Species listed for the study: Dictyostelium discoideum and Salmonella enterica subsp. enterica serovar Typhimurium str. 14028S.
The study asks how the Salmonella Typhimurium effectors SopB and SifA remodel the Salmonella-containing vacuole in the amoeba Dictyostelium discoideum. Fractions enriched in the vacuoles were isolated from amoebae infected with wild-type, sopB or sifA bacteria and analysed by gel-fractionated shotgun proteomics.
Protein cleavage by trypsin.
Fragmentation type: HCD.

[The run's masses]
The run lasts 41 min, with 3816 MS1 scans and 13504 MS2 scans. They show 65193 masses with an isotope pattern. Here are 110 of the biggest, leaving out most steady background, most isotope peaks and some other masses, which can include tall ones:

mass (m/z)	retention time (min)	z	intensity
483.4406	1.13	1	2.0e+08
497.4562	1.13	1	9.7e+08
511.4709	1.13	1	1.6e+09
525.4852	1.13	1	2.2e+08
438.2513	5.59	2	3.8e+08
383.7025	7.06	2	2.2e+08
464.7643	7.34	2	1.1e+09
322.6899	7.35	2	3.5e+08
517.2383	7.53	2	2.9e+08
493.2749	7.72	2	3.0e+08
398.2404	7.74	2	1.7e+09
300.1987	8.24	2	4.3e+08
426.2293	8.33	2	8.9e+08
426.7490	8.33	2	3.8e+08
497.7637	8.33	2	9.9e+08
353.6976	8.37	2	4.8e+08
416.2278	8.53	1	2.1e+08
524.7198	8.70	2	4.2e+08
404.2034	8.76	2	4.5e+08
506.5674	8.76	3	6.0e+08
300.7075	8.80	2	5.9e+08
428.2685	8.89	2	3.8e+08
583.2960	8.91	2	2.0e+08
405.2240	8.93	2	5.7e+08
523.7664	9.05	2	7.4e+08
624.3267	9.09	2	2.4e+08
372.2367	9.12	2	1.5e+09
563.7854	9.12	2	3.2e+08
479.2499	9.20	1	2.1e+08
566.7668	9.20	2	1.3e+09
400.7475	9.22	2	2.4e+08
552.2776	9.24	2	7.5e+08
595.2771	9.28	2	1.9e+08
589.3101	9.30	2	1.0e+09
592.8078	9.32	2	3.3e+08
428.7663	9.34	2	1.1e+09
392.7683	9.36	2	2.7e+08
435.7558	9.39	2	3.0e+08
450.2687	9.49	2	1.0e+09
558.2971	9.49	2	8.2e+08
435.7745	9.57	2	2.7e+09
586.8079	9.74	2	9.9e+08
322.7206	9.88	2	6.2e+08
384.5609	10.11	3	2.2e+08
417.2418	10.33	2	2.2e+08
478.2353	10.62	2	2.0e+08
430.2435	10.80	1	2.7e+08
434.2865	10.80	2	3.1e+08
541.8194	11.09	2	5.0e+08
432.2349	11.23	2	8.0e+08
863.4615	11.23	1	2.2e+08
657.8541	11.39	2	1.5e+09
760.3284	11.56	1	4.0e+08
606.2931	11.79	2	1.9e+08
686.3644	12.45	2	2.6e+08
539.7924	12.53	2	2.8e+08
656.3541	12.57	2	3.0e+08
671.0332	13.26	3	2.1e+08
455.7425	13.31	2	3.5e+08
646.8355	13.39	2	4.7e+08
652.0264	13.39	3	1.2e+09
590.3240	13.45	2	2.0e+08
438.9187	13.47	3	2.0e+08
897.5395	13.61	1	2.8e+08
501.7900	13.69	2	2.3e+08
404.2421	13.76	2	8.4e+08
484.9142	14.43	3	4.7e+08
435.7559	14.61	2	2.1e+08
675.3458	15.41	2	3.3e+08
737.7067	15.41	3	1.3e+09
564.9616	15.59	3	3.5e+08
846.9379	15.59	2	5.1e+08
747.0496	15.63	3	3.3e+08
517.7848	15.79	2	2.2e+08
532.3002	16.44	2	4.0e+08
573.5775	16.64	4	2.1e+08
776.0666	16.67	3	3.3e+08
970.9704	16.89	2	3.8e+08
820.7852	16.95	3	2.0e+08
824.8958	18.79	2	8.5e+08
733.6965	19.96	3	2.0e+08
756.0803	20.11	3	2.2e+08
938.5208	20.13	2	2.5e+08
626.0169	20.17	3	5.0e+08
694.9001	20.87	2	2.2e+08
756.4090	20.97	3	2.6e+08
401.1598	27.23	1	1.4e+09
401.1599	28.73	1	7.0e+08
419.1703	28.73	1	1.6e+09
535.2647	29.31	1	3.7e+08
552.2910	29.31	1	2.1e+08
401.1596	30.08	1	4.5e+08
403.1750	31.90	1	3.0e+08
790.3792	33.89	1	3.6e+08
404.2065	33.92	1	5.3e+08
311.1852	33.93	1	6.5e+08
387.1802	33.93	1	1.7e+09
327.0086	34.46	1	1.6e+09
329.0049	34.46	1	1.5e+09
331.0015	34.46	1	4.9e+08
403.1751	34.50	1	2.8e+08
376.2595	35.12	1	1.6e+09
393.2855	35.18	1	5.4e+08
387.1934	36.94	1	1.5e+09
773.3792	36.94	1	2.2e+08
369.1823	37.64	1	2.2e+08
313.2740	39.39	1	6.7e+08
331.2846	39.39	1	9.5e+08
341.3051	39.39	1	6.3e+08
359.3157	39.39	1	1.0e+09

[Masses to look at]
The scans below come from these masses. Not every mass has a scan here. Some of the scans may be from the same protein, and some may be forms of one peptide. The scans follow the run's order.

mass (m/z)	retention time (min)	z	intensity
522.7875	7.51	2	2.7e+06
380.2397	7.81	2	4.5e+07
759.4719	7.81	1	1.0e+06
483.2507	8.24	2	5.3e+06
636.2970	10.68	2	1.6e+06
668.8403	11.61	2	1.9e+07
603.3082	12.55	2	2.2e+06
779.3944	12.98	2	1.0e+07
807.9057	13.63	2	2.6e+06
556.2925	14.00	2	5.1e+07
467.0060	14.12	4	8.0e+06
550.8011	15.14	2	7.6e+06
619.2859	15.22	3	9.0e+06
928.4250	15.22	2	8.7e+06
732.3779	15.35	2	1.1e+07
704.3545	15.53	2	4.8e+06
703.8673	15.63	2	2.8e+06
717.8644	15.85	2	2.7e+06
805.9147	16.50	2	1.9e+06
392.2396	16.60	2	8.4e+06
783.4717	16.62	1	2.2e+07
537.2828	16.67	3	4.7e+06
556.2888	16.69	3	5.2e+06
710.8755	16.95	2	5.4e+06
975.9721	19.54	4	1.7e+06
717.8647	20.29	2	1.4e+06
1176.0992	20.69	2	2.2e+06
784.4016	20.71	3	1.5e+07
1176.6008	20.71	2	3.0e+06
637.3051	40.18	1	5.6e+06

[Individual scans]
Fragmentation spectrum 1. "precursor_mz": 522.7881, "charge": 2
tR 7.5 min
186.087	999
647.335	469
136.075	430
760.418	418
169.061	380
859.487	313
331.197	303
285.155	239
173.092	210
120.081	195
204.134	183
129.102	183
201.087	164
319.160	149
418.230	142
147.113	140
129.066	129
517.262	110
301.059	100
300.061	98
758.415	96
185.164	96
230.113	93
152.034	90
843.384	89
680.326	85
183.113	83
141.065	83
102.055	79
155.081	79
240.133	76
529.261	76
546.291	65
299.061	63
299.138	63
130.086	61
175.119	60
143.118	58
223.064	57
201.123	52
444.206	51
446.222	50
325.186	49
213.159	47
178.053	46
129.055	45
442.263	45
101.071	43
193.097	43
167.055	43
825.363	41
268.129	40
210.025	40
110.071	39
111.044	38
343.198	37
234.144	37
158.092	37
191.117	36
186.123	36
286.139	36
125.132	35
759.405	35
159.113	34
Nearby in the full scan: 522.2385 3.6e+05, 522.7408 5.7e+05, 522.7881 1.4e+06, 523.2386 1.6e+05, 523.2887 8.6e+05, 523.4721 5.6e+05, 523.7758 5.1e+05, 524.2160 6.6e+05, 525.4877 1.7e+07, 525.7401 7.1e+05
Annotated peaks:
immonium Q 101.07
y1-H2O 129.10
y1-NH3 130.09
y1 147.11
a2 158.09
b2-NH3 169.06
VI-CO internal 185.16
b2 186.09
y2-H2O 186.12
y2 204.13
VI internal 213.16
TQ internal 230.11
b3-NH3 268.13
b3 285.16
y3 319.16
ITQ-H2O internal 325.19
ITQ internal 343.20
y4 418.23
QVIT internal 442.26
TQVD internal 444.21
y5-NH3 529.26
y5 546.29
y6 647.34
y7 760.42
y8 859.49
Plausible peptides:
* GQVITQVDGK (0.99)

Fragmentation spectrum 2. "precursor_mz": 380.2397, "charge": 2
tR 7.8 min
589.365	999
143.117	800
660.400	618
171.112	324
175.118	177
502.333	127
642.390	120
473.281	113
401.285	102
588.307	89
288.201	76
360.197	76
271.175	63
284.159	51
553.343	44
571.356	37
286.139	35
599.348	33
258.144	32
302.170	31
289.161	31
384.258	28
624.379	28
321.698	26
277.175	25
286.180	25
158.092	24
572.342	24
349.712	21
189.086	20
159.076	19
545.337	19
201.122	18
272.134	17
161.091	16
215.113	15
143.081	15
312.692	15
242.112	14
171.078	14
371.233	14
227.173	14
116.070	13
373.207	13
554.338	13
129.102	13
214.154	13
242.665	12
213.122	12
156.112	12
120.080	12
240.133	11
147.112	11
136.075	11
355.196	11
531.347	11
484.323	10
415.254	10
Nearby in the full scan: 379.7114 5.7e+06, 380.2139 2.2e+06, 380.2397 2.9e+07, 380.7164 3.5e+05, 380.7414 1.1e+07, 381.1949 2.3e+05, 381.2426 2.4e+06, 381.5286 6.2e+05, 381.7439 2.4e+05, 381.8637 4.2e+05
Annotated peaks:
a2 143.12
y1-NH3 158.09
AS internal 159.08
ST-CO internal 161.09
b2 171.11
y1 175.12
ST internal 189.09
LL internal 227.17
b3-H2O 240.13
y4-H2O(2+) 242.67
b3 258.14
y2-NH3 271.18
STL-H2O internal 284.16
y5-H2O(2+) 286.18
y2 288.20
STL internal 302.17
y6-H2O(2+) 321.70
parent-H2O(2+) 371.23
ASTL internal 373.21
y3-NH3 384.26
y3 401.29
STLL internal 415.25
y4-H2O 484.32
y4 502.33
y5-H2O 571.36
y5-NH3 572.34
y5 589.37
y6-H2O 642.39
y6 660.40
Plausible peptides:
* VASTLLR (0.99)

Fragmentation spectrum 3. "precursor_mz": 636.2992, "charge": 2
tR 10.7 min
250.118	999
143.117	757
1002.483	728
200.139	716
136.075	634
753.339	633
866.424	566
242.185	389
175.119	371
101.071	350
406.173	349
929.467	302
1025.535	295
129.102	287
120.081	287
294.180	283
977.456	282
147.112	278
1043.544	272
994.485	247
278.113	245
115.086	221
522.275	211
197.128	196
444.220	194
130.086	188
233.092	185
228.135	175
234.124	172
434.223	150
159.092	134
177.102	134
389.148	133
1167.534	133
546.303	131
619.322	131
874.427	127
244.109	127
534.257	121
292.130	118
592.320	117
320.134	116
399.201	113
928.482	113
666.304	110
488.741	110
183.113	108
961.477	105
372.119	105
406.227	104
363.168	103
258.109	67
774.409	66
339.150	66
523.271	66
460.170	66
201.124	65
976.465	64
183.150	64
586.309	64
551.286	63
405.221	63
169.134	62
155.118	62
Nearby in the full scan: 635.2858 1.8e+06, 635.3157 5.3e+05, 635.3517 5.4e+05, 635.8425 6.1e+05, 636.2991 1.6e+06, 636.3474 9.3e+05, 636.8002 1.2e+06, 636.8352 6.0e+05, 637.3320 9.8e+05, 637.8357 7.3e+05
Annotated peaks:
immonium Q 101.07
immonium F 120.08
y1-H2O 129.10
y1-NH3 130.09
immonium Y 136.08
y1 147.11
a2 250.12
b2 278.11
y2 294.18
b3-NH3 389.15
b3 406.17
y8-H2O(2+) 488.74
y4-NH3 534.26
y4 551.29
y5 666.30
y6 753.34
y7 866.42
y8-H2O 976.47
y8-NH3 977.46
y8 994.49
Plausible peptides:
* NYQISDQEFK (0.99)

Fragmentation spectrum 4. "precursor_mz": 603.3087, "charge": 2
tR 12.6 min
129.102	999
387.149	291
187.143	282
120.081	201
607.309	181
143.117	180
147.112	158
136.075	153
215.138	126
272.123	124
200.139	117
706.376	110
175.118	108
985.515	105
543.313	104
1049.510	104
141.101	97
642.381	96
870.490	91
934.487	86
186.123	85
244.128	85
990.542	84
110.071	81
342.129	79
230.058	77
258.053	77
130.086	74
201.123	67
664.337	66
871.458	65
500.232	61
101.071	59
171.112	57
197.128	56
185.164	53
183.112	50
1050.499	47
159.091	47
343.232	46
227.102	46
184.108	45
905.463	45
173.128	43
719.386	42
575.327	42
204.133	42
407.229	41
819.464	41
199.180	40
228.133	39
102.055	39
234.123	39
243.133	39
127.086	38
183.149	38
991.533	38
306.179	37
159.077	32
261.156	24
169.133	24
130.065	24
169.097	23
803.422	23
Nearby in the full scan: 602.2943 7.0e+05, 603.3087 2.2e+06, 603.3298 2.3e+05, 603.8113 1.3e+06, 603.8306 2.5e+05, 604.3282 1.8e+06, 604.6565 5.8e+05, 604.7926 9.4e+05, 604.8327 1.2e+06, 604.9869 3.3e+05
Annotated peaks:
immonium E 102.06
a1 129.10
y1-NH3 130.09
y1 147.11
a2 244.13
b2 272.12
y3-CH4SO 343.23
b3 387.15
y3 407.23
b4 500.23
y5-CH4SO 543.31
y5 607.31
y6-CH4SO 642.38
y6 706.38
y7 819.46
y8-CH4SO 870.49
y8 934.49
y9-CH4SO 985.52
y9 1049.51
Plausible peptides:
* (+57.02)-VDDLVAEM(+15.99)LK (0.85)

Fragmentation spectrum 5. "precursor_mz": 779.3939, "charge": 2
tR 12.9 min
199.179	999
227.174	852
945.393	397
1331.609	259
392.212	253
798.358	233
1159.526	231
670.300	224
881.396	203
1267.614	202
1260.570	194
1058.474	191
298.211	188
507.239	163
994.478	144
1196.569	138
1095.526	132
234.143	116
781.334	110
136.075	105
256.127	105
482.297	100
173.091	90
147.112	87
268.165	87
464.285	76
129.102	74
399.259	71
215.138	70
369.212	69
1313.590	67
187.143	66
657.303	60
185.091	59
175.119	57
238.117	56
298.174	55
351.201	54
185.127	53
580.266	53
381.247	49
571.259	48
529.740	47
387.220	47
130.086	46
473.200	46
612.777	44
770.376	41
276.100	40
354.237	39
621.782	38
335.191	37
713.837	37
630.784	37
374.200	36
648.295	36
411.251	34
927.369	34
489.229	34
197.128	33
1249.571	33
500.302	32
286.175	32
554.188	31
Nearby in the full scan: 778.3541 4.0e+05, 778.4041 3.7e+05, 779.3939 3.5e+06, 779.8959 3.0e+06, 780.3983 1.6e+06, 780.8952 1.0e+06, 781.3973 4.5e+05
Annotated peaks:
y1-H2O 129.10
y1-NH3 130.09
immonium Y 136.08
y1 147.11
AT internal 173.09
LA internal 185.13
TL-CO internal 187.14
TL-H2O internal 197.13
a2 199.18
TL internal 215.14
b2 227.17
y2 234.14
LAT-H2O internal 268.17
M(+15.99)Q internal 276.10
LAT internal 286.18
b3 298.21
y3 335.19
y4-H2O 374.20
b4-H2O 381.25
LATT internal 387.22
y4 392.21
b4 399.26
y8(2+) 473.20
b5-H2O 482.30
y5-H2O 489.23
b5 500.30
y5 507.24
y9(2+) 529.74
M(+15.99)QYD internal 554.19
y10-H2O(2+) 571.26
y10(2+) 580.27
y11-H2O(2+) 621.78
y11(2+) 630.78
y12-H2O(2+) 657.30
y6 670.30
y13-H2O(2+) 713.84
y7-NH3 781.33
y7 798.36
y8-CH4SO 881.40
y8 945.39
y9-CH4SO 994.48
y9 1058.47
y10-CH4SO 1095.53
y10 1159.53
y11-CH4SO 1196.57
y11 1260.57
y12-CH4SO 1267.61
y12-H2O 1313.59
y12 1331.61
Plausible peptides:
* LLATTLM(+15.99)QYDGTSK (0.99)

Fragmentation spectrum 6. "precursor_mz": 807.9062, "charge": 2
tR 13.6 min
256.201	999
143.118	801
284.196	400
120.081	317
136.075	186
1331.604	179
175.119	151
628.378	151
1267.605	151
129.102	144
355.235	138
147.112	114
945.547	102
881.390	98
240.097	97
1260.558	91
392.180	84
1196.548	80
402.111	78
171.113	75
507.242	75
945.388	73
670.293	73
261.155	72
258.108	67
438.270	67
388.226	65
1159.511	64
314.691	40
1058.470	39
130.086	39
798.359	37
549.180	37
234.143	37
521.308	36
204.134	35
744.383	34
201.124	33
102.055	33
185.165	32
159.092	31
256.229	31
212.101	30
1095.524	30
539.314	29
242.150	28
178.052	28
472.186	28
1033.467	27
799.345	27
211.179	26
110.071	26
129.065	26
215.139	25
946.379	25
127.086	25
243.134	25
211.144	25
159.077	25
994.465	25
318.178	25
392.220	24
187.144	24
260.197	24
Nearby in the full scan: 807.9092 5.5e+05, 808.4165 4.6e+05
Relative to scan 5, the neutral mass is about 57.02 Da heavier. Shared peaks include that scan's y5, y6, y7, y8, y9, y10, y11 and y12. Moved by the same mass: scan 5's b2 to 284.20, b3 to 355.24.
Annotated peaks:
y1-H2O 129.10
y1-NH3 130.09
immonium Y 136.08
a1 143.12
y1 147.11
GT internal 159.08
b1 171.11
TL-CO internal 187.14
TL internal 215.14
y2 234.14
a2 256.20
b2 284.20
b3 355.24
y4 392.22
b4-H2O 438.27
y5 507.24
b5-H2O 539.31
y6 670.29
y7 798.36
y8-CH4SO 881.39
y8 945.39
y9 1058.47
y10-CH4SO 1095.52
y10 1159.51
y11 1260.56
y12-CH4SO 1267.61
y12 1331.60
Plausible peptides:
* (+57.02)-LLATTLM(+15.99)QYDGTSK (0.85)

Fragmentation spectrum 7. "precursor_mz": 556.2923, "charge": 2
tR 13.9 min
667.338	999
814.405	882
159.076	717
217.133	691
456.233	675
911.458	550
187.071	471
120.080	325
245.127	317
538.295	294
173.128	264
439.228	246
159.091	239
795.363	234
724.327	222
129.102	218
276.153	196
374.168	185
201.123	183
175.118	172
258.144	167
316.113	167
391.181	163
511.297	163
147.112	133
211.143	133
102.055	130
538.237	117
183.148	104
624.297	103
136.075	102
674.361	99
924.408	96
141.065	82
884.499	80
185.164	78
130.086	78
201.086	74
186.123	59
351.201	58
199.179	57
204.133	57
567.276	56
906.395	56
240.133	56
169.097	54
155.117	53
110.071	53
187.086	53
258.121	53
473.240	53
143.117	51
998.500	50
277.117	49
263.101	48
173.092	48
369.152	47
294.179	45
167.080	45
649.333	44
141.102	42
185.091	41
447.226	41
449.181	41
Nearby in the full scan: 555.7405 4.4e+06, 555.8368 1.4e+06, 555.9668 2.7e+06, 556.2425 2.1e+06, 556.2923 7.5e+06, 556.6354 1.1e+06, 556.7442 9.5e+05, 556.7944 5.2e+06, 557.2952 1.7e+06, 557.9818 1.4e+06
Annotated peaks:
immonium E 102.06
immonium F 120.08
immonium Y 136.08
SP-H2O internal 167.08
a2 173.13
y1 175.12
SP internal 185.09
b2 201.12
PF-CO internal 217.13
PF internal 245.13
FE internal 277.12
PFE internal 374.17
y3 439.23
y7-H2O(2+) 447.23
y7(2+) 456.23
PFEV internal 473.24
y4 538.30
y5-H2O 649.33
y5 667.34
y6 814.41
y7 911.46
Plausible peptides:
* LSPFEVYTR (0.99)

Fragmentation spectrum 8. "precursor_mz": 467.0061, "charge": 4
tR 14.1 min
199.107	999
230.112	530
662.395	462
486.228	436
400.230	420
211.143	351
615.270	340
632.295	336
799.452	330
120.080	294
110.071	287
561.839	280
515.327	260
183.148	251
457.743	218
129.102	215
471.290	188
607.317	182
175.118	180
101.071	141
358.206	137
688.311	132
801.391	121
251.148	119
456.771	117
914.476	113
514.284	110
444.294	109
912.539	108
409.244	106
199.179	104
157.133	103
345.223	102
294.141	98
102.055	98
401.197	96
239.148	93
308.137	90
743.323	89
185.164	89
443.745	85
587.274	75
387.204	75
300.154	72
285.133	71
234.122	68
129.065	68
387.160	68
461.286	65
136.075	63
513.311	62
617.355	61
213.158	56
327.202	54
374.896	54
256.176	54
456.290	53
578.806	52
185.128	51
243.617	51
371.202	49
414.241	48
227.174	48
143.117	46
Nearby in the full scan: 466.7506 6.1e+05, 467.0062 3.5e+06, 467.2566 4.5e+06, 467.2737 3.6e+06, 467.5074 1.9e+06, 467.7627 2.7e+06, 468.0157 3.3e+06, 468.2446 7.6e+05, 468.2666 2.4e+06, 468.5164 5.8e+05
Annotated peaks:
immonium Q 101.07
immonium E 102.06
immonium H 110.07
b2-NH3(2+) 120.08
y1 175.12
PL-CO internal 183.15
LI-CO internal 199.18
PL internal 211.14
LI internal 227.17
b2-NH3 239.15
b4(2+) 243.62
IH internal 251.15
b2 256.18
HF internal 285.13
b5(2+) 308.14
y3 345.22
b3 371.20
y10(3+) 374.90
RDD internal 387.16
y7(2+) 400.23
y4 444.29
y8(2+) 456.77
PLIH internal 461.29
b4 486.23
y9(2+) 513.31
y5 515.33
y10(2+) 561.84
a5 587.27
b5 615.27
y11-NH3(2+) 617.36
y6 662.40
b6 743.32
y7 799.45
y8 912.54
Plausible peptides:
* VRDDEQPLIHFAVAVR (0.99)

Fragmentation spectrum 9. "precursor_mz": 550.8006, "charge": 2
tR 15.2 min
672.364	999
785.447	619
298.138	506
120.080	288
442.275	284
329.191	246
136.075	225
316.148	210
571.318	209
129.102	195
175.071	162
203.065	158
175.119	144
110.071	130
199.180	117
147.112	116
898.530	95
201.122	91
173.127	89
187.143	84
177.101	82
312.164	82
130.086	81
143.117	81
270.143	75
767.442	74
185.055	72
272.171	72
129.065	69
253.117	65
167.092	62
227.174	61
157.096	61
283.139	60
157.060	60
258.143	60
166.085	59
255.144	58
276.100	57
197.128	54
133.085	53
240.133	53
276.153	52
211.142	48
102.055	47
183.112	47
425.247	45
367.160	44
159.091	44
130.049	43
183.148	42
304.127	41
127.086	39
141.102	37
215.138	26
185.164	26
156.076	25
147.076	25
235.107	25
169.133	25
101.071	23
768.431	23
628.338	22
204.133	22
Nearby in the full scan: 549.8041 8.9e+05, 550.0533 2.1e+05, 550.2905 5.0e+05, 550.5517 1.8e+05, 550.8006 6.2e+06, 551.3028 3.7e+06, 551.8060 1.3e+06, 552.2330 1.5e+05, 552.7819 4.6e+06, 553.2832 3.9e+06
Annotated peaks:
immonium E 102.06
SL-CO internal 173.13
a2 175.07
y1 175.12
SL-H2O internal 183.11
b2-H2O 185.06
LT-CO internal 187.14
LT-H2O internal 197.13
LL-CO internal 199.18
SL internal 201.12
b2 203.07
LT internal 215.14
LL internal 227.17
y2-NH3 255.14
y2 272.17
b3-H2O 298.14
y3-NH3 312.16
b3 316.15
y3 329.19
y4-NH3 425.25
y4 442.28
y5 571.32
y6 672.36
y7-H2O 767.44
y7 785.45
y8 898.53
Plausible peptides:
* DSLLTEIGPR (0.99)

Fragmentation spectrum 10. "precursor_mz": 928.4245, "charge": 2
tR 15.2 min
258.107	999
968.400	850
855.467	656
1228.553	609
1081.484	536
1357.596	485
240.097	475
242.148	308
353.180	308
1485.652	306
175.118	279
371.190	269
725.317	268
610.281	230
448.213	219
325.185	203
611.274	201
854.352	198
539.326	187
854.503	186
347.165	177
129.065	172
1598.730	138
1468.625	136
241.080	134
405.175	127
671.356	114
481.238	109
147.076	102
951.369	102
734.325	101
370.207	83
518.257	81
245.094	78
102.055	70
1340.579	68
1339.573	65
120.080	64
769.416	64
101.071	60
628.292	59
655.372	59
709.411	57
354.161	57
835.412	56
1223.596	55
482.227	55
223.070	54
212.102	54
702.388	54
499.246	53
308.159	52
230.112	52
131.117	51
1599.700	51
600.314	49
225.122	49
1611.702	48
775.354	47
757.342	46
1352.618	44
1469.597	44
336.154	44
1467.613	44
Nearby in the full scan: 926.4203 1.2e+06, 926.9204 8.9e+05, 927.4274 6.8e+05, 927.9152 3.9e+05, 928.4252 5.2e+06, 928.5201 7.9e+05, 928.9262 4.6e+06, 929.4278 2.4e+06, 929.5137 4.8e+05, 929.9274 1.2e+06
Annotated peaks:
immonium Q 101.07
a1 102.06
immonium F 120.08
y1 175.12
a2 230.11
b2-H2O 240.10
b2-NH3 241.08
QI internal 242.15
b2 258.11
y3 347.17
b3-H2O 353.18
b3-NH3 354.16
QIQ internal 370.21
b3 371.19
QEF internal 405.18
y4 448.21
b4-H2O 481.24
b4-NH3 482.23
b4 499.25
IQEF internal 518.26
b5-H2O 610.28
y5 611.27
b5 628.29
y6 725.32
y12-H2O(2+) 734.33
b6-H2O 757.34
b6 775.35
y7 854.35
y8-NH3 951.37
y8 968.40
y9 1081.48
y10 1228.55
y11-H2O 1339.57
y11-NH3 1340.58
y11 1357.60
y12-NH3 1468.63
y12 1485.65
y13 1598.73
Plausible peptides:
* EQIQEFINENYTGDR (0.99)

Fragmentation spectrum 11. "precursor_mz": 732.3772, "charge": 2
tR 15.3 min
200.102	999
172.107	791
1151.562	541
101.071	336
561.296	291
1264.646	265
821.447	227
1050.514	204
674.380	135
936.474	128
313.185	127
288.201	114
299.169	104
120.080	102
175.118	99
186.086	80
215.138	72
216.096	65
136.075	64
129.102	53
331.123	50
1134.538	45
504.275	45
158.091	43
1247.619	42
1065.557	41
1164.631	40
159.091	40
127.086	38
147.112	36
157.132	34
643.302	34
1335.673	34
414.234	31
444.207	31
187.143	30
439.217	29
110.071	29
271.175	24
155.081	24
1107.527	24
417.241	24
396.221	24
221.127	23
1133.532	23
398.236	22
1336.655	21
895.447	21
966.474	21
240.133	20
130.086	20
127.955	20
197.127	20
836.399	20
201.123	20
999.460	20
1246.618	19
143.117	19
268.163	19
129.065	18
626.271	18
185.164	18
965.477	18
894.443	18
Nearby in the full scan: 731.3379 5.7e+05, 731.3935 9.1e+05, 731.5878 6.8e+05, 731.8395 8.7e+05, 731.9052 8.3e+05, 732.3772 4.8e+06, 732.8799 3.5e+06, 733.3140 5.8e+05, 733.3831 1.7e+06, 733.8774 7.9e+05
Annotated peaks:
a1 101.07
immonium F 120.08
b1 129.07
y1-NH3 158.09
a2 172.11
y1 175.12
IT-CO internal 187.14
IT-H2O internal 197.13
b2 200.10
IT internal 215.14
TN internal 216.10
y2-NH3 271.18
y2 288.20
b3 313.19
TND internal 331.12
b4-H2O 396.22
b4 414.23
y3 417.24
ITND internal 444.21
y4 504.28
y5 561.30
b6-NH3 626.27
b6 643.30
y6 674.38
y7 821.45
y8 936.47
y9 1050.51
y10-NH3 1134.54
y10 1151.56
y11-NH3 1247.62
y11 1264.65
y12 1335.67
Plausible peptides:
* (+57.02)-AAITNDFIGSELR (0.85)

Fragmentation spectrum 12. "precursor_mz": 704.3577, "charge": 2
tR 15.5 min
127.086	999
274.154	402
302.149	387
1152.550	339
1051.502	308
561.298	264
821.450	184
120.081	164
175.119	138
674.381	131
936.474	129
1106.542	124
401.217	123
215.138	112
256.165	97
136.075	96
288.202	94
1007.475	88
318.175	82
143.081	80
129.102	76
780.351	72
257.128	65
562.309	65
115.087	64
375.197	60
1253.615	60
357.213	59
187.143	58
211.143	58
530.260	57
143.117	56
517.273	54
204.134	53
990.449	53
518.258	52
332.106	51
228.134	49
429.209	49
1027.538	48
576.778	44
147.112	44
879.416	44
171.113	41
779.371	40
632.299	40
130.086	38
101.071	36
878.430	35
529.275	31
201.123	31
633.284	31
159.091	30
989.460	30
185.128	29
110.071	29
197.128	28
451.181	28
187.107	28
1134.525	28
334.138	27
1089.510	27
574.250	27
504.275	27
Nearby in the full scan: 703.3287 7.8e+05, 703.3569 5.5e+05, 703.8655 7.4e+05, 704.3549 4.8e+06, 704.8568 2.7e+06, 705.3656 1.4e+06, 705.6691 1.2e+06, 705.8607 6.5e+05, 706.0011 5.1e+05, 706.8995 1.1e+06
Against scan 11, the neutral mass is about 56.04 Da lighter. The peaks in common include scan 11's y1, y2, y4, y5, y6, y7 and y8.
Annotated peaks:
a2 115.09
immonium F 120.08
b2 143.08
y1 175.12
b3 256.17
y2 288.20
TN(+0.98)D internal 332.11
b4 357.21
y4 504.28
y5 561.30
y10(2+) 576.78
y6 674.38
y7 821.45
y8 936.47
y9 1051.50
y10 1152.55
Plausible peptides:
* AAITN(+0.98)DFIGSELR (0.99)

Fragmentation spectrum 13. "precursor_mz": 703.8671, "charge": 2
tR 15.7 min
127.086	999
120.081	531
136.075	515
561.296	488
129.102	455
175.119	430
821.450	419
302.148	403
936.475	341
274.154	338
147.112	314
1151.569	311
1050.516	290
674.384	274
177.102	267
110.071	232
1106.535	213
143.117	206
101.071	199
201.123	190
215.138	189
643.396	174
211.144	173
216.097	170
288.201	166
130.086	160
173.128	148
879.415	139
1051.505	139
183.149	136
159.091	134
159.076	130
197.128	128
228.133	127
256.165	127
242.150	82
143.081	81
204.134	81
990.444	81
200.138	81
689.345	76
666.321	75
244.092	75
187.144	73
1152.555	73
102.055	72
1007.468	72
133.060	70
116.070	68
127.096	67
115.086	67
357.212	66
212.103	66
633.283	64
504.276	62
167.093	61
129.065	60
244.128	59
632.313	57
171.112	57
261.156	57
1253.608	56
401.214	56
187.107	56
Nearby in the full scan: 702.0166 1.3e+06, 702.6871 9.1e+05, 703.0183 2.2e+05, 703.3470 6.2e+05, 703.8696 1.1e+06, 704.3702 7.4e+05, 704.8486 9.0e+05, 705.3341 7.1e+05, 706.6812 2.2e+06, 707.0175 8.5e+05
Against scan 11, this peptide measures about 57.02 Da lighter. The peaks in common include scan 11's y2, y4, y5, y6, y7, y8, y9 and y10. Moved by the same mass: scan 11's b2 to 143.08, b3 to 256.17, b4 to 357.21.
Annotated peaks:
immonium E 102.06
a2 115.09
immonium F 120.08
b2 143.08
y1 175.12
b3 256.17
y2 288.20
b4 357.21
y4 504.28
y5 561.30
y6 674.38
y7 821.45
y8 936.48
y9 1050.52
y10 1151.57
Plausible peptides:
* AAITNDFIGSELR (0.99)

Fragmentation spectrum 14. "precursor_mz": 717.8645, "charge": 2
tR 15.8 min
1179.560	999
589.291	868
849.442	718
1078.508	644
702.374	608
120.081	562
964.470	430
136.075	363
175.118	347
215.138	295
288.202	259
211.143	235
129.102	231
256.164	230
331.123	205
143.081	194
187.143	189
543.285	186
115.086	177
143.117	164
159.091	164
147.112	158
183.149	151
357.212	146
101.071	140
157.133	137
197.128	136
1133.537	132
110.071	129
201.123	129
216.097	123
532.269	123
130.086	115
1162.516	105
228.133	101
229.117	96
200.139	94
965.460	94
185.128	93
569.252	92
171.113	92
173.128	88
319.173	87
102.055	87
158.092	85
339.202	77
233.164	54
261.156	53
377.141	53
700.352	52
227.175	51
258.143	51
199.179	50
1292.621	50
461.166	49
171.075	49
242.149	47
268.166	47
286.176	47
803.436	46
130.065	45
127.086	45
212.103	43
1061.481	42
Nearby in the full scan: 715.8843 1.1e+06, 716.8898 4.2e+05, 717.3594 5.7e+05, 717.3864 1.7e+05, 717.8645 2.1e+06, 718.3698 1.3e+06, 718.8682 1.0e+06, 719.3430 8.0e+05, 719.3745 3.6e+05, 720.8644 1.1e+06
Compared with scan 13, this peptide measures about 27.99 Da heavier. Recurring here: that scan's b2, b3, b4, y1 and y2. Shifted by that mass: scan 13's y4 to 532.27, y5 to 589.29, y6 to 702.37, y7 to 849.44, y8 to 964.47.
Annotated peaks:
immonium E 102.06
a2 115.09
immonium F 120.08
b2 143.08
IG-CO internal 143.12
AI-CO internal 157.13
y1-NH3 158.09
IG internal 171.11
y1 175.12
AI internal 185.13
IT-CO internal 187.14
IT-H2O internal 197.13
IT internal 215.14
TN internal 216.10
FI-CO internal 233.16
b3 256.16
FI internal 261.16
AIT-H2O internal 268.17
AIT internal 286.18
y2 288.20
TND internal 331.12
b4-H2O 339.20
b4 357.21
NDF internal 377.14
y4 532.27
b6-NH3 569.25
y5 589.29
y6 702.37
y7 849.44
y8 964.47
y9-NH3 1061.48
y9 1078.51
y10 1179.56
Plausible peptides:
* AAITNDFIGS(+27.99)ELR (0.90)

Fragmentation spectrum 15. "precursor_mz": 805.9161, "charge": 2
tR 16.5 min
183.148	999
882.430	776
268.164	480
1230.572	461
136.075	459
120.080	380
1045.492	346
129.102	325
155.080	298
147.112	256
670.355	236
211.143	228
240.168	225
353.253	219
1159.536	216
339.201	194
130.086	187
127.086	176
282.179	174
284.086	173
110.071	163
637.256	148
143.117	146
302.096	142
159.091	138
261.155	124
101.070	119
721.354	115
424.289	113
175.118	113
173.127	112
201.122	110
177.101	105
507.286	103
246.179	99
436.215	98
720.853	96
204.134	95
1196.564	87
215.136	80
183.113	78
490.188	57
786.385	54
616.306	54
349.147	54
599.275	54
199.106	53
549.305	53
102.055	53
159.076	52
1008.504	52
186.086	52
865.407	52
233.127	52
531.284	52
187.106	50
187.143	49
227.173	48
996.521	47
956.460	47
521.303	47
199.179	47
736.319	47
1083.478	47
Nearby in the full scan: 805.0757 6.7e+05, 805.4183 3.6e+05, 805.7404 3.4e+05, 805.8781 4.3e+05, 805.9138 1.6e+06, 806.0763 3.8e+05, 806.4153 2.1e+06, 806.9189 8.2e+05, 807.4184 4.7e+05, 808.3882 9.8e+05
Annotated peaks:
immonium F 120.08
GP-CO internal 127.09
y1-H2O 129.10
y1-NH3 130.09
immonium Y 136.08
a2 143.12
y1 147.11
GP internal 155.08
PI-CO internal 183.15
AN internal 186.09
PI internal 211.14
a3 240.17
y2 246.18
b3 268.16
PIA internal 282.18
GPIA internal 339.20
ANY internal 349.15
NYPD internal 490.19
y4 507.29
b6-NH3 549.31
PDYNF internal 637.26
y5 670.36
y12(2+) 720.85
y12(2+) isotope 721.35
y7-NH3 865.41
y7 882.43
y8 1045.49
y9 1159.54
y10 1230.57
Plausible peptides:
* IGPIANYPDYNFVK (0.99)

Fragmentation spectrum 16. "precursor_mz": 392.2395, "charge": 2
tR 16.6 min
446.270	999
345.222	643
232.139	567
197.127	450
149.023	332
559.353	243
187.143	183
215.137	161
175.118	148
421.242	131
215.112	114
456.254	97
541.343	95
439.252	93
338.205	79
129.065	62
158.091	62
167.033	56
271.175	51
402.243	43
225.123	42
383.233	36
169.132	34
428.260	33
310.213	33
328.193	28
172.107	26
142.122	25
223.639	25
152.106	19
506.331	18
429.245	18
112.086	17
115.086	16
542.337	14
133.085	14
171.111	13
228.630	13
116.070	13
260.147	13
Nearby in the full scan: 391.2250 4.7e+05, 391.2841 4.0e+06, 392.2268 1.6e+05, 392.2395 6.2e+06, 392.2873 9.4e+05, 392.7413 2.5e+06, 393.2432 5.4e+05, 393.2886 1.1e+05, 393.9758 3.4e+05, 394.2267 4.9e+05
Annotated peaks:
immonium R-NH3 112.09
y1-NH3 158.09
LG internal 171.11
y1 175.12
LT-CO internal 187.14
a2 197.13
y2-NH3 215.11
LT internal 215.14
y4(2+) 223.64
b2 225.12
y2 232.14
y5-H2O(2+) 271.18
a3 310.21
y3-NH3 328.19
b3 338.21
y3 345.22
parent-H2O(2+) 383.23
b4-H2O 421.24
y4-H2O 428.26
y4-NH3 429.25
b4 439.25
y4 446.27
y5-H2O 541.34
y5 559.35
Plausible peptides:
* (-17.03)-QILTLGR (0.99)

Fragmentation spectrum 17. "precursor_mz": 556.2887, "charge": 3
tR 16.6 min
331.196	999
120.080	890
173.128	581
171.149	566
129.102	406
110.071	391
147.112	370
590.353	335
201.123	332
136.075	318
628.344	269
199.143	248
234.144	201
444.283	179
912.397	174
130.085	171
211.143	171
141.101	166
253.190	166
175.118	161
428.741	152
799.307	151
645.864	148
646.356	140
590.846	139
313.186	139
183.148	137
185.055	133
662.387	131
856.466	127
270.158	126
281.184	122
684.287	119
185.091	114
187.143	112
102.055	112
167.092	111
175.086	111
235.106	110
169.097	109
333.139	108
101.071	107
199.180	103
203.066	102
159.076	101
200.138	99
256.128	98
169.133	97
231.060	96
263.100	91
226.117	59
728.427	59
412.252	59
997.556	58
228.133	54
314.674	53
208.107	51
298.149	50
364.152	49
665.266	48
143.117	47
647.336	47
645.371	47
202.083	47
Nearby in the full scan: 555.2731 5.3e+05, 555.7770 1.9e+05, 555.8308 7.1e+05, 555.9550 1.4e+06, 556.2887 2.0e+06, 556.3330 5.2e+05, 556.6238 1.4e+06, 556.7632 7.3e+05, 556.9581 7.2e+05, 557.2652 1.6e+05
Annotated peaks:
immonium Q 101.07
immonium E 102.06
immonium H 110.07
immonium F 120.08
y1 175.12
a2 203.07
b2 231.06
y7(2+) 428.74
y4 444.28
y10(2+) 590.35
y6-NH3 645.37
y11-NH3(2+) 645.86
y6 662.39
y7 856.47
Plausible peptides:
* DDEQPLIH(+57.02)FAVAVR (0.40)

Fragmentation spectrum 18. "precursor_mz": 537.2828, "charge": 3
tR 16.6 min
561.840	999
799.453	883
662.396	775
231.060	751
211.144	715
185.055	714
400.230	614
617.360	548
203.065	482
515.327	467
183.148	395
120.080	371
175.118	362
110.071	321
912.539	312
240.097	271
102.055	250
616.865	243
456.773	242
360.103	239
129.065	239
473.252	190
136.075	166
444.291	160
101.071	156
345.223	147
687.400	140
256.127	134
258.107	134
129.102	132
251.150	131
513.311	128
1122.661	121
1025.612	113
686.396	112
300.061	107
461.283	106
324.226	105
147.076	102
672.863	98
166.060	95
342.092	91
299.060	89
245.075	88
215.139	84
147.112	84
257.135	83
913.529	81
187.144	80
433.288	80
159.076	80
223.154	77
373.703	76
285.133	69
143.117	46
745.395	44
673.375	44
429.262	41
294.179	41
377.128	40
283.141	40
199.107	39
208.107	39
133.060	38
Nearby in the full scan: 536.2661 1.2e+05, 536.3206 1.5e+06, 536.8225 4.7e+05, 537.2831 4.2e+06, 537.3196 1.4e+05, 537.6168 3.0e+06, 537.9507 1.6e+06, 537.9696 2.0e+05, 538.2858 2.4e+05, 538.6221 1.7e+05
Against scan 8, this peptide measures about 255.17 Da lighter. Recurring here: scan 8's y5, y6, y7, y7(2+), y8, y8(2+), y9(2+) and y10(2+). Moved by the same mass: that scan's b4 to 231.06 (b2 here), b5 to 360.10 (b3 here).
Annotated peaks:
immonium Q 101.07
immonium E 102.06
immonium H 110.07
immonium F 120.08
y1 175.12
PL-CO internal 183.15
a2 203.07
PL internal 211.14
IH-CO internal 223.15
b2 231.06
EQ-H2O internal 240.10
DE internal 245.08
IH internal 251.15
EQ internal 258.11
HF internal 285.13
PLI internal 324.23
b3-H2O 342.09
y3 345.22
b3 360.10
y7(2+) 400.23
y4 444.29
y8(2+) 456.77
PLIH internal 461.28
y9(2+) 513.31
y5 515.33
y10(2+) 561.84
y11-NH3(2+) 617.36
y6 662.40
y7 799.45
y8 912.54
y9 1025.61
y10 1122.66
Plausible peptides:
* DDEQPLIHFAVAVR (0.99)

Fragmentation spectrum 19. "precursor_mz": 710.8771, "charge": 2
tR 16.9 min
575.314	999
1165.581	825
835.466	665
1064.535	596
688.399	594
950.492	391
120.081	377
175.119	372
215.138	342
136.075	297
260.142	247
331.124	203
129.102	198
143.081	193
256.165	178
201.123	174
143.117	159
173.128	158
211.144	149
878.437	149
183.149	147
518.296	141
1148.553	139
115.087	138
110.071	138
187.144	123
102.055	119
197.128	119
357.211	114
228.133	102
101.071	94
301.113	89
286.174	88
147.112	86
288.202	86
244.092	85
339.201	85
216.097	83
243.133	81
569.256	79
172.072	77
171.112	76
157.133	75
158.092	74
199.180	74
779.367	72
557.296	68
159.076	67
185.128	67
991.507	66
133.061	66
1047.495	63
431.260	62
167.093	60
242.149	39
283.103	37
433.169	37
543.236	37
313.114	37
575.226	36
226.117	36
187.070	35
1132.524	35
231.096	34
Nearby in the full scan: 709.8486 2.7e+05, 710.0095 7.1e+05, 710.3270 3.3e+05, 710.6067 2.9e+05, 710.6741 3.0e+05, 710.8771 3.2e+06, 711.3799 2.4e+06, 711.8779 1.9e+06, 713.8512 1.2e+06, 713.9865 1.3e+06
Against scan 13, this peptide measures about 14.02 Da heavier. Recurring here: scan 13's b2, b3, b4, y1 and y2. Moved by the same mass: scan 13's y4 to 518.30, y5 to 575.31, y6 to 688.40, y7 to 835.47, y8 to 950.49.
Annotated peaks:
a2 115.09
immonium F 120.08
b2 143.08
IG-CO internal 143.12
AI-CO internal 157.13
y1-NH3 158.09
IG internal 171.11
y1 175.12
AI internal 185.13
IT-CO internal 187.14
IT-H2O internal 197.13
IT internal 215.14
TN internal 216.10
SE(+14.02) internal 231.10
b3 256.17
AIT internal 286.17
y2 288.20
TND-H2O internal 313.11
TND internal 331.12
b4-H2O 339.20
b4 357.21
y3 431.26
y4 518.30
b6-NH3 569.26
y5 575.31
y6 688.40
y7 835.47
y8 950.49
y9 1064.54
y10-NH3 1148.55
y10 1165.58
Plausible peptides:
* AAITNDFIGSE(+14.02)LR (0.90)

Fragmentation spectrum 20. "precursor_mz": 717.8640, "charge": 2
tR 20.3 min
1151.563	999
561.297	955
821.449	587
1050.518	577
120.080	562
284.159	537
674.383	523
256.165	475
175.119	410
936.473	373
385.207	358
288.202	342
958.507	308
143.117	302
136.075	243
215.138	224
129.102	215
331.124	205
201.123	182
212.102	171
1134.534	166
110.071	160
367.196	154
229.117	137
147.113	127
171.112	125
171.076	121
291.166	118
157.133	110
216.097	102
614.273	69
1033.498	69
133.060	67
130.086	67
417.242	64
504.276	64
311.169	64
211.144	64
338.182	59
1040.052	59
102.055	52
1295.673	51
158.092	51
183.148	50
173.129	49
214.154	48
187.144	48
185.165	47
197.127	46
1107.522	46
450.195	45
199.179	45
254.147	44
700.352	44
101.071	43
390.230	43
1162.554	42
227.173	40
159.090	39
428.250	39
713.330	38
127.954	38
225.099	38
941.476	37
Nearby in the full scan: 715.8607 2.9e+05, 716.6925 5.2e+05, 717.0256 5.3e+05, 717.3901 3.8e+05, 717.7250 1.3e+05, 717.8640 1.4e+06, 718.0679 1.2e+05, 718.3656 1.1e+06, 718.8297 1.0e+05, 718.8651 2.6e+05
Compared with scan 13, this peptide measures about 27.99 Da heavier. Shared peaks include that scan's y2, y4, y5, y6, y7, y8, y9 and y10. Shifted by that mass: scan 13's b2 to 171.08, b3 to 284.16, b4 to 385.21.
Annotated peaks:
immonium E 102.06
immonium F 120.08
IG-CO internal 143.12
y1-NH3 158.09
b2 171.08
IG internal 171.11
y1 175.12
IT-CO internal 187.14
IT-H2O internal 197.13
IT internal 215.14
TN internal 216.10
a3 256.17
b3 284.16
y2 288.20
TND internal 331.12
b4-H2O 367.20
b4 385.21
y3 417.24
y4 504.28
y5 561.30
b6 614.27
y6 674.38
y7 821.45
y8 936.47
y9-NH3 1033.50
y9 1050.52
y10-NH3 1134.53
y10 1151.56
Plausible peptides:
* (+27.99)-AAITNDFIGSELR (0.90)

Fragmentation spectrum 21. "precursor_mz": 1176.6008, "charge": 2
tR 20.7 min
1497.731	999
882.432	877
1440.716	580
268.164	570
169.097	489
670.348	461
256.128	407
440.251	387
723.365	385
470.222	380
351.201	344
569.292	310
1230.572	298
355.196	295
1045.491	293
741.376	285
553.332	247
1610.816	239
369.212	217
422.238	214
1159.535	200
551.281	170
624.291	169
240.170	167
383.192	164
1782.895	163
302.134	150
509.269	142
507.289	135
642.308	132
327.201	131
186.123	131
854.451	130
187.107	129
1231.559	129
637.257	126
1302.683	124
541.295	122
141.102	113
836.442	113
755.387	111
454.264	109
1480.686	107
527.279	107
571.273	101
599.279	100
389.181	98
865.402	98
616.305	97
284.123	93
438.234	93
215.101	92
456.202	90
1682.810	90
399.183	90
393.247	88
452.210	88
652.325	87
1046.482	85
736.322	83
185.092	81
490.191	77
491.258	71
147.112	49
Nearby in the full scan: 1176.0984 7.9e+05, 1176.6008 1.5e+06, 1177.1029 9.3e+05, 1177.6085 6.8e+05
Annotated peaks:
PA-CO internal 141.10
y1 147.11
PA internal 169.10
SP internal 185.09
a2 187.11
b2 215.10
SPA internal 256.13
PAV internal 268.16
b3-H2O 284.12
b3 302.13
VSPA internal 355.20
PAVT internal 369.21
y3 393.25
b4 399.18
PAVTA internal 440.25
b5-H2O 452.21
b5 470.22
NYPD internal 490.19
y4 507.29
a6 541.30
b6-H2O 551.28
PAVTAI internal 553.33
b6 569.29
PDYNF internal 637.26
b7-H2O 652.33
b8-H2O 723.37
PDYNFV internal 736.32
b8 741.38
b9-H2O 836.44
b9 854.45
y7-NH3 865.40
y7 882.43
y8 1045.49
y9 1159.54
y10 1230.57
y12 1440.72
y13 1497.73
y14 1610.82
y16 1782.90
Plausible peptides:
* DVSPAVTAIGPIANYPDYNFVK selected as M+1 (0.99)

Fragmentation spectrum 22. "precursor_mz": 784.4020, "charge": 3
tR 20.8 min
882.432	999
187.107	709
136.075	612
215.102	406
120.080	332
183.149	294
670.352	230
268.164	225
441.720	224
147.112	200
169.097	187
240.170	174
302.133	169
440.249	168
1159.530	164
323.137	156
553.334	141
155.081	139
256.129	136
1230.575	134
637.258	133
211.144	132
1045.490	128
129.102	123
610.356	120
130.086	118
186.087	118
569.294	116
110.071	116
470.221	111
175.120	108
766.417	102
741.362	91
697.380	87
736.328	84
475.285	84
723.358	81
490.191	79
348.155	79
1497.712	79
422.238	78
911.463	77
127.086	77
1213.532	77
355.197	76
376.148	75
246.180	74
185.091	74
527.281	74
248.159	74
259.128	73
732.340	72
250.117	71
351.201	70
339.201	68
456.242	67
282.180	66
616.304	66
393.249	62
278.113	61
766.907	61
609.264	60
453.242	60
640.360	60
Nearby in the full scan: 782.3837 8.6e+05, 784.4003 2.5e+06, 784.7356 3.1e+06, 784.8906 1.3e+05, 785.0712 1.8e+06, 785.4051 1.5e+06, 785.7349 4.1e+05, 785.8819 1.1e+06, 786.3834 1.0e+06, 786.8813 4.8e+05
Against scan 15, the neutral mass is about 740.37 Da heavier. Recurring here: scan 15's y1, y2, y7, y8, y9 and y10.
Annotated peaks:
immonium F 120.08
GP-CO internal 127.09
y1-H2O 129.10
y1-NH3 130.09
immonium Y 136.08
y1 147.11
GP internal 155.08
PA internal 169.10
PI-CO internal 183.15
SP internal 185.09
AN internal 186.09
a2 187.11
PI internal 211.14
b2 215.10
y2 246.18
NY-CO internal 250.12
SPA internal 256.13
PAV internal 268.16
NY internal 278.11
PIA internal 282.18
b3 302.13
AIGP internal 339.20
VSPA internal 355.20
YPD internal 376.15
y3 393.25
PAVTA internal 440.25
y7(2+) 441.72
b5 470.22
NYPD internal 490.19
PAVTAI internal 553.33
b6 569.29
PDYNF internal 637.26
b8-H2O 723.36
PDYNFV internal 736.33
y7 882.43
y8 1045.49
y9 1159.53
y10 1230.58
Plausible peptides:
* DVSPAVTAIGPIANYPDYNFVK (0.99)

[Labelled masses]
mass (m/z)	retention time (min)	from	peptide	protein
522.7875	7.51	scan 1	GQVITQVDGK	sdhA
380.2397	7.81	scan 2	VASTLLR	mppB
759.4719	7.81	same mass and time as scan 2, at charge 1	VASTLLR	mppB
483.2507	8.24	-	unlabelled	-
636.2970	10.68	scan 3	NYQISDQEFK	bxdc2
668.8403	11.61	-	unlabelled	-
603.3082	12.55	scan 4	(+57.02)-VDDLVAEM(+15.99)LK	mppB
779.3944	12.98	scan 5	LLATTLM(+15.99)QYDGTSK	mppB
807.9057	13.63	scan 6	(+57.02)-LLATTLM(+15.99)QYDGTSK	mppB
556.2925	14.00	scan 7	LSPFEVYTR	mppB
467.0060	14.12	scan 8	VRDDEQPLIHFAVAVR	mppB
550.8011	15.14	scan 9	DSLLTEIGPR	bxdc2
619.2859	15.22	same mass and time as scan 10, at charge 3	EQIQEFINENYTGDR	mppB
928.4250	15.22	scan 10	EQIQEFINENYTGDR	mppB
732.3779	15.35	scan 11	(+57.02)-AAITNDFIGSELR	mppB
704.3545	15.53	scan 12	AAITN(+0.98)DFIGSELR	mppB
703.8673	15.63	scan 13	AAITNDFIGSELR	mppB
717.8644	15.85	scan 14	AAITNDFIGS(+27.99)ELR	mppB
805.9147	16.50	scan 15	IGPIANYPDYNFVK	mppB
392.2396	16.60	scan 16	(-17.03)-QILTLGR	mppB (or a close relative)
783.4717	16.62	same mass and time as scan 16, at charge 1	(-17.03)-QILTLGR	mppB (or a close relative)
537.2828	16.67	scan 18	DDEQPLIHFAVAVR	mppB
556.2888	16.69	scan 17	DDEQPLIH(+57.02)FAVAVR (only a guess)	mppB, if the peptide is right
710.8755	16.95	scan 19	AAITNDFIGSE(+14.02)LR	mppB
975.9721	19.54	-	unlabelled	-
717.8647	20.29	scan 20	(+27.99)-AAITNDFIGSELR	mppB
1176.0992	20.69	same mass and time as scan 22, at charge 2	DVSPAVTAIGPIANYPDYNFVK	mppB
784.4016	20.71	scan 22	DVSPAVTAIGPIANYPDYNFVK	mppB
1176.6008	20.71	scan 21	DVSPAVTAIGPIANYPDYNFVK selected as M+1	mppB
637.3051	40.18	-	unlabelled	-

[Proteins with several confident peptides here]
- Scans 2, 4, 5, 6, 7, 8, 10, 11, 12, 13, 14, 15, 16, 18, 19, 20, 21 and 22: 11 peptides of Mitochondrial-processing peptidase subunit beta (mppB, Q4W6B5). These scans cover residues 202-216, 253-281, 354-363, 384-397, 405-411, 413-421 and 433-461 of its 469 residues. 1 of the peptides could also come from a close relative. Scan 17 may belong here too.
- Scans 3 and 9: 2 peptides of Ribosome biogenesis protein BRX1 homolog (bxdc2, Q54JN0). These scans cover residues 234-243 and 245-254 of its 326 residues.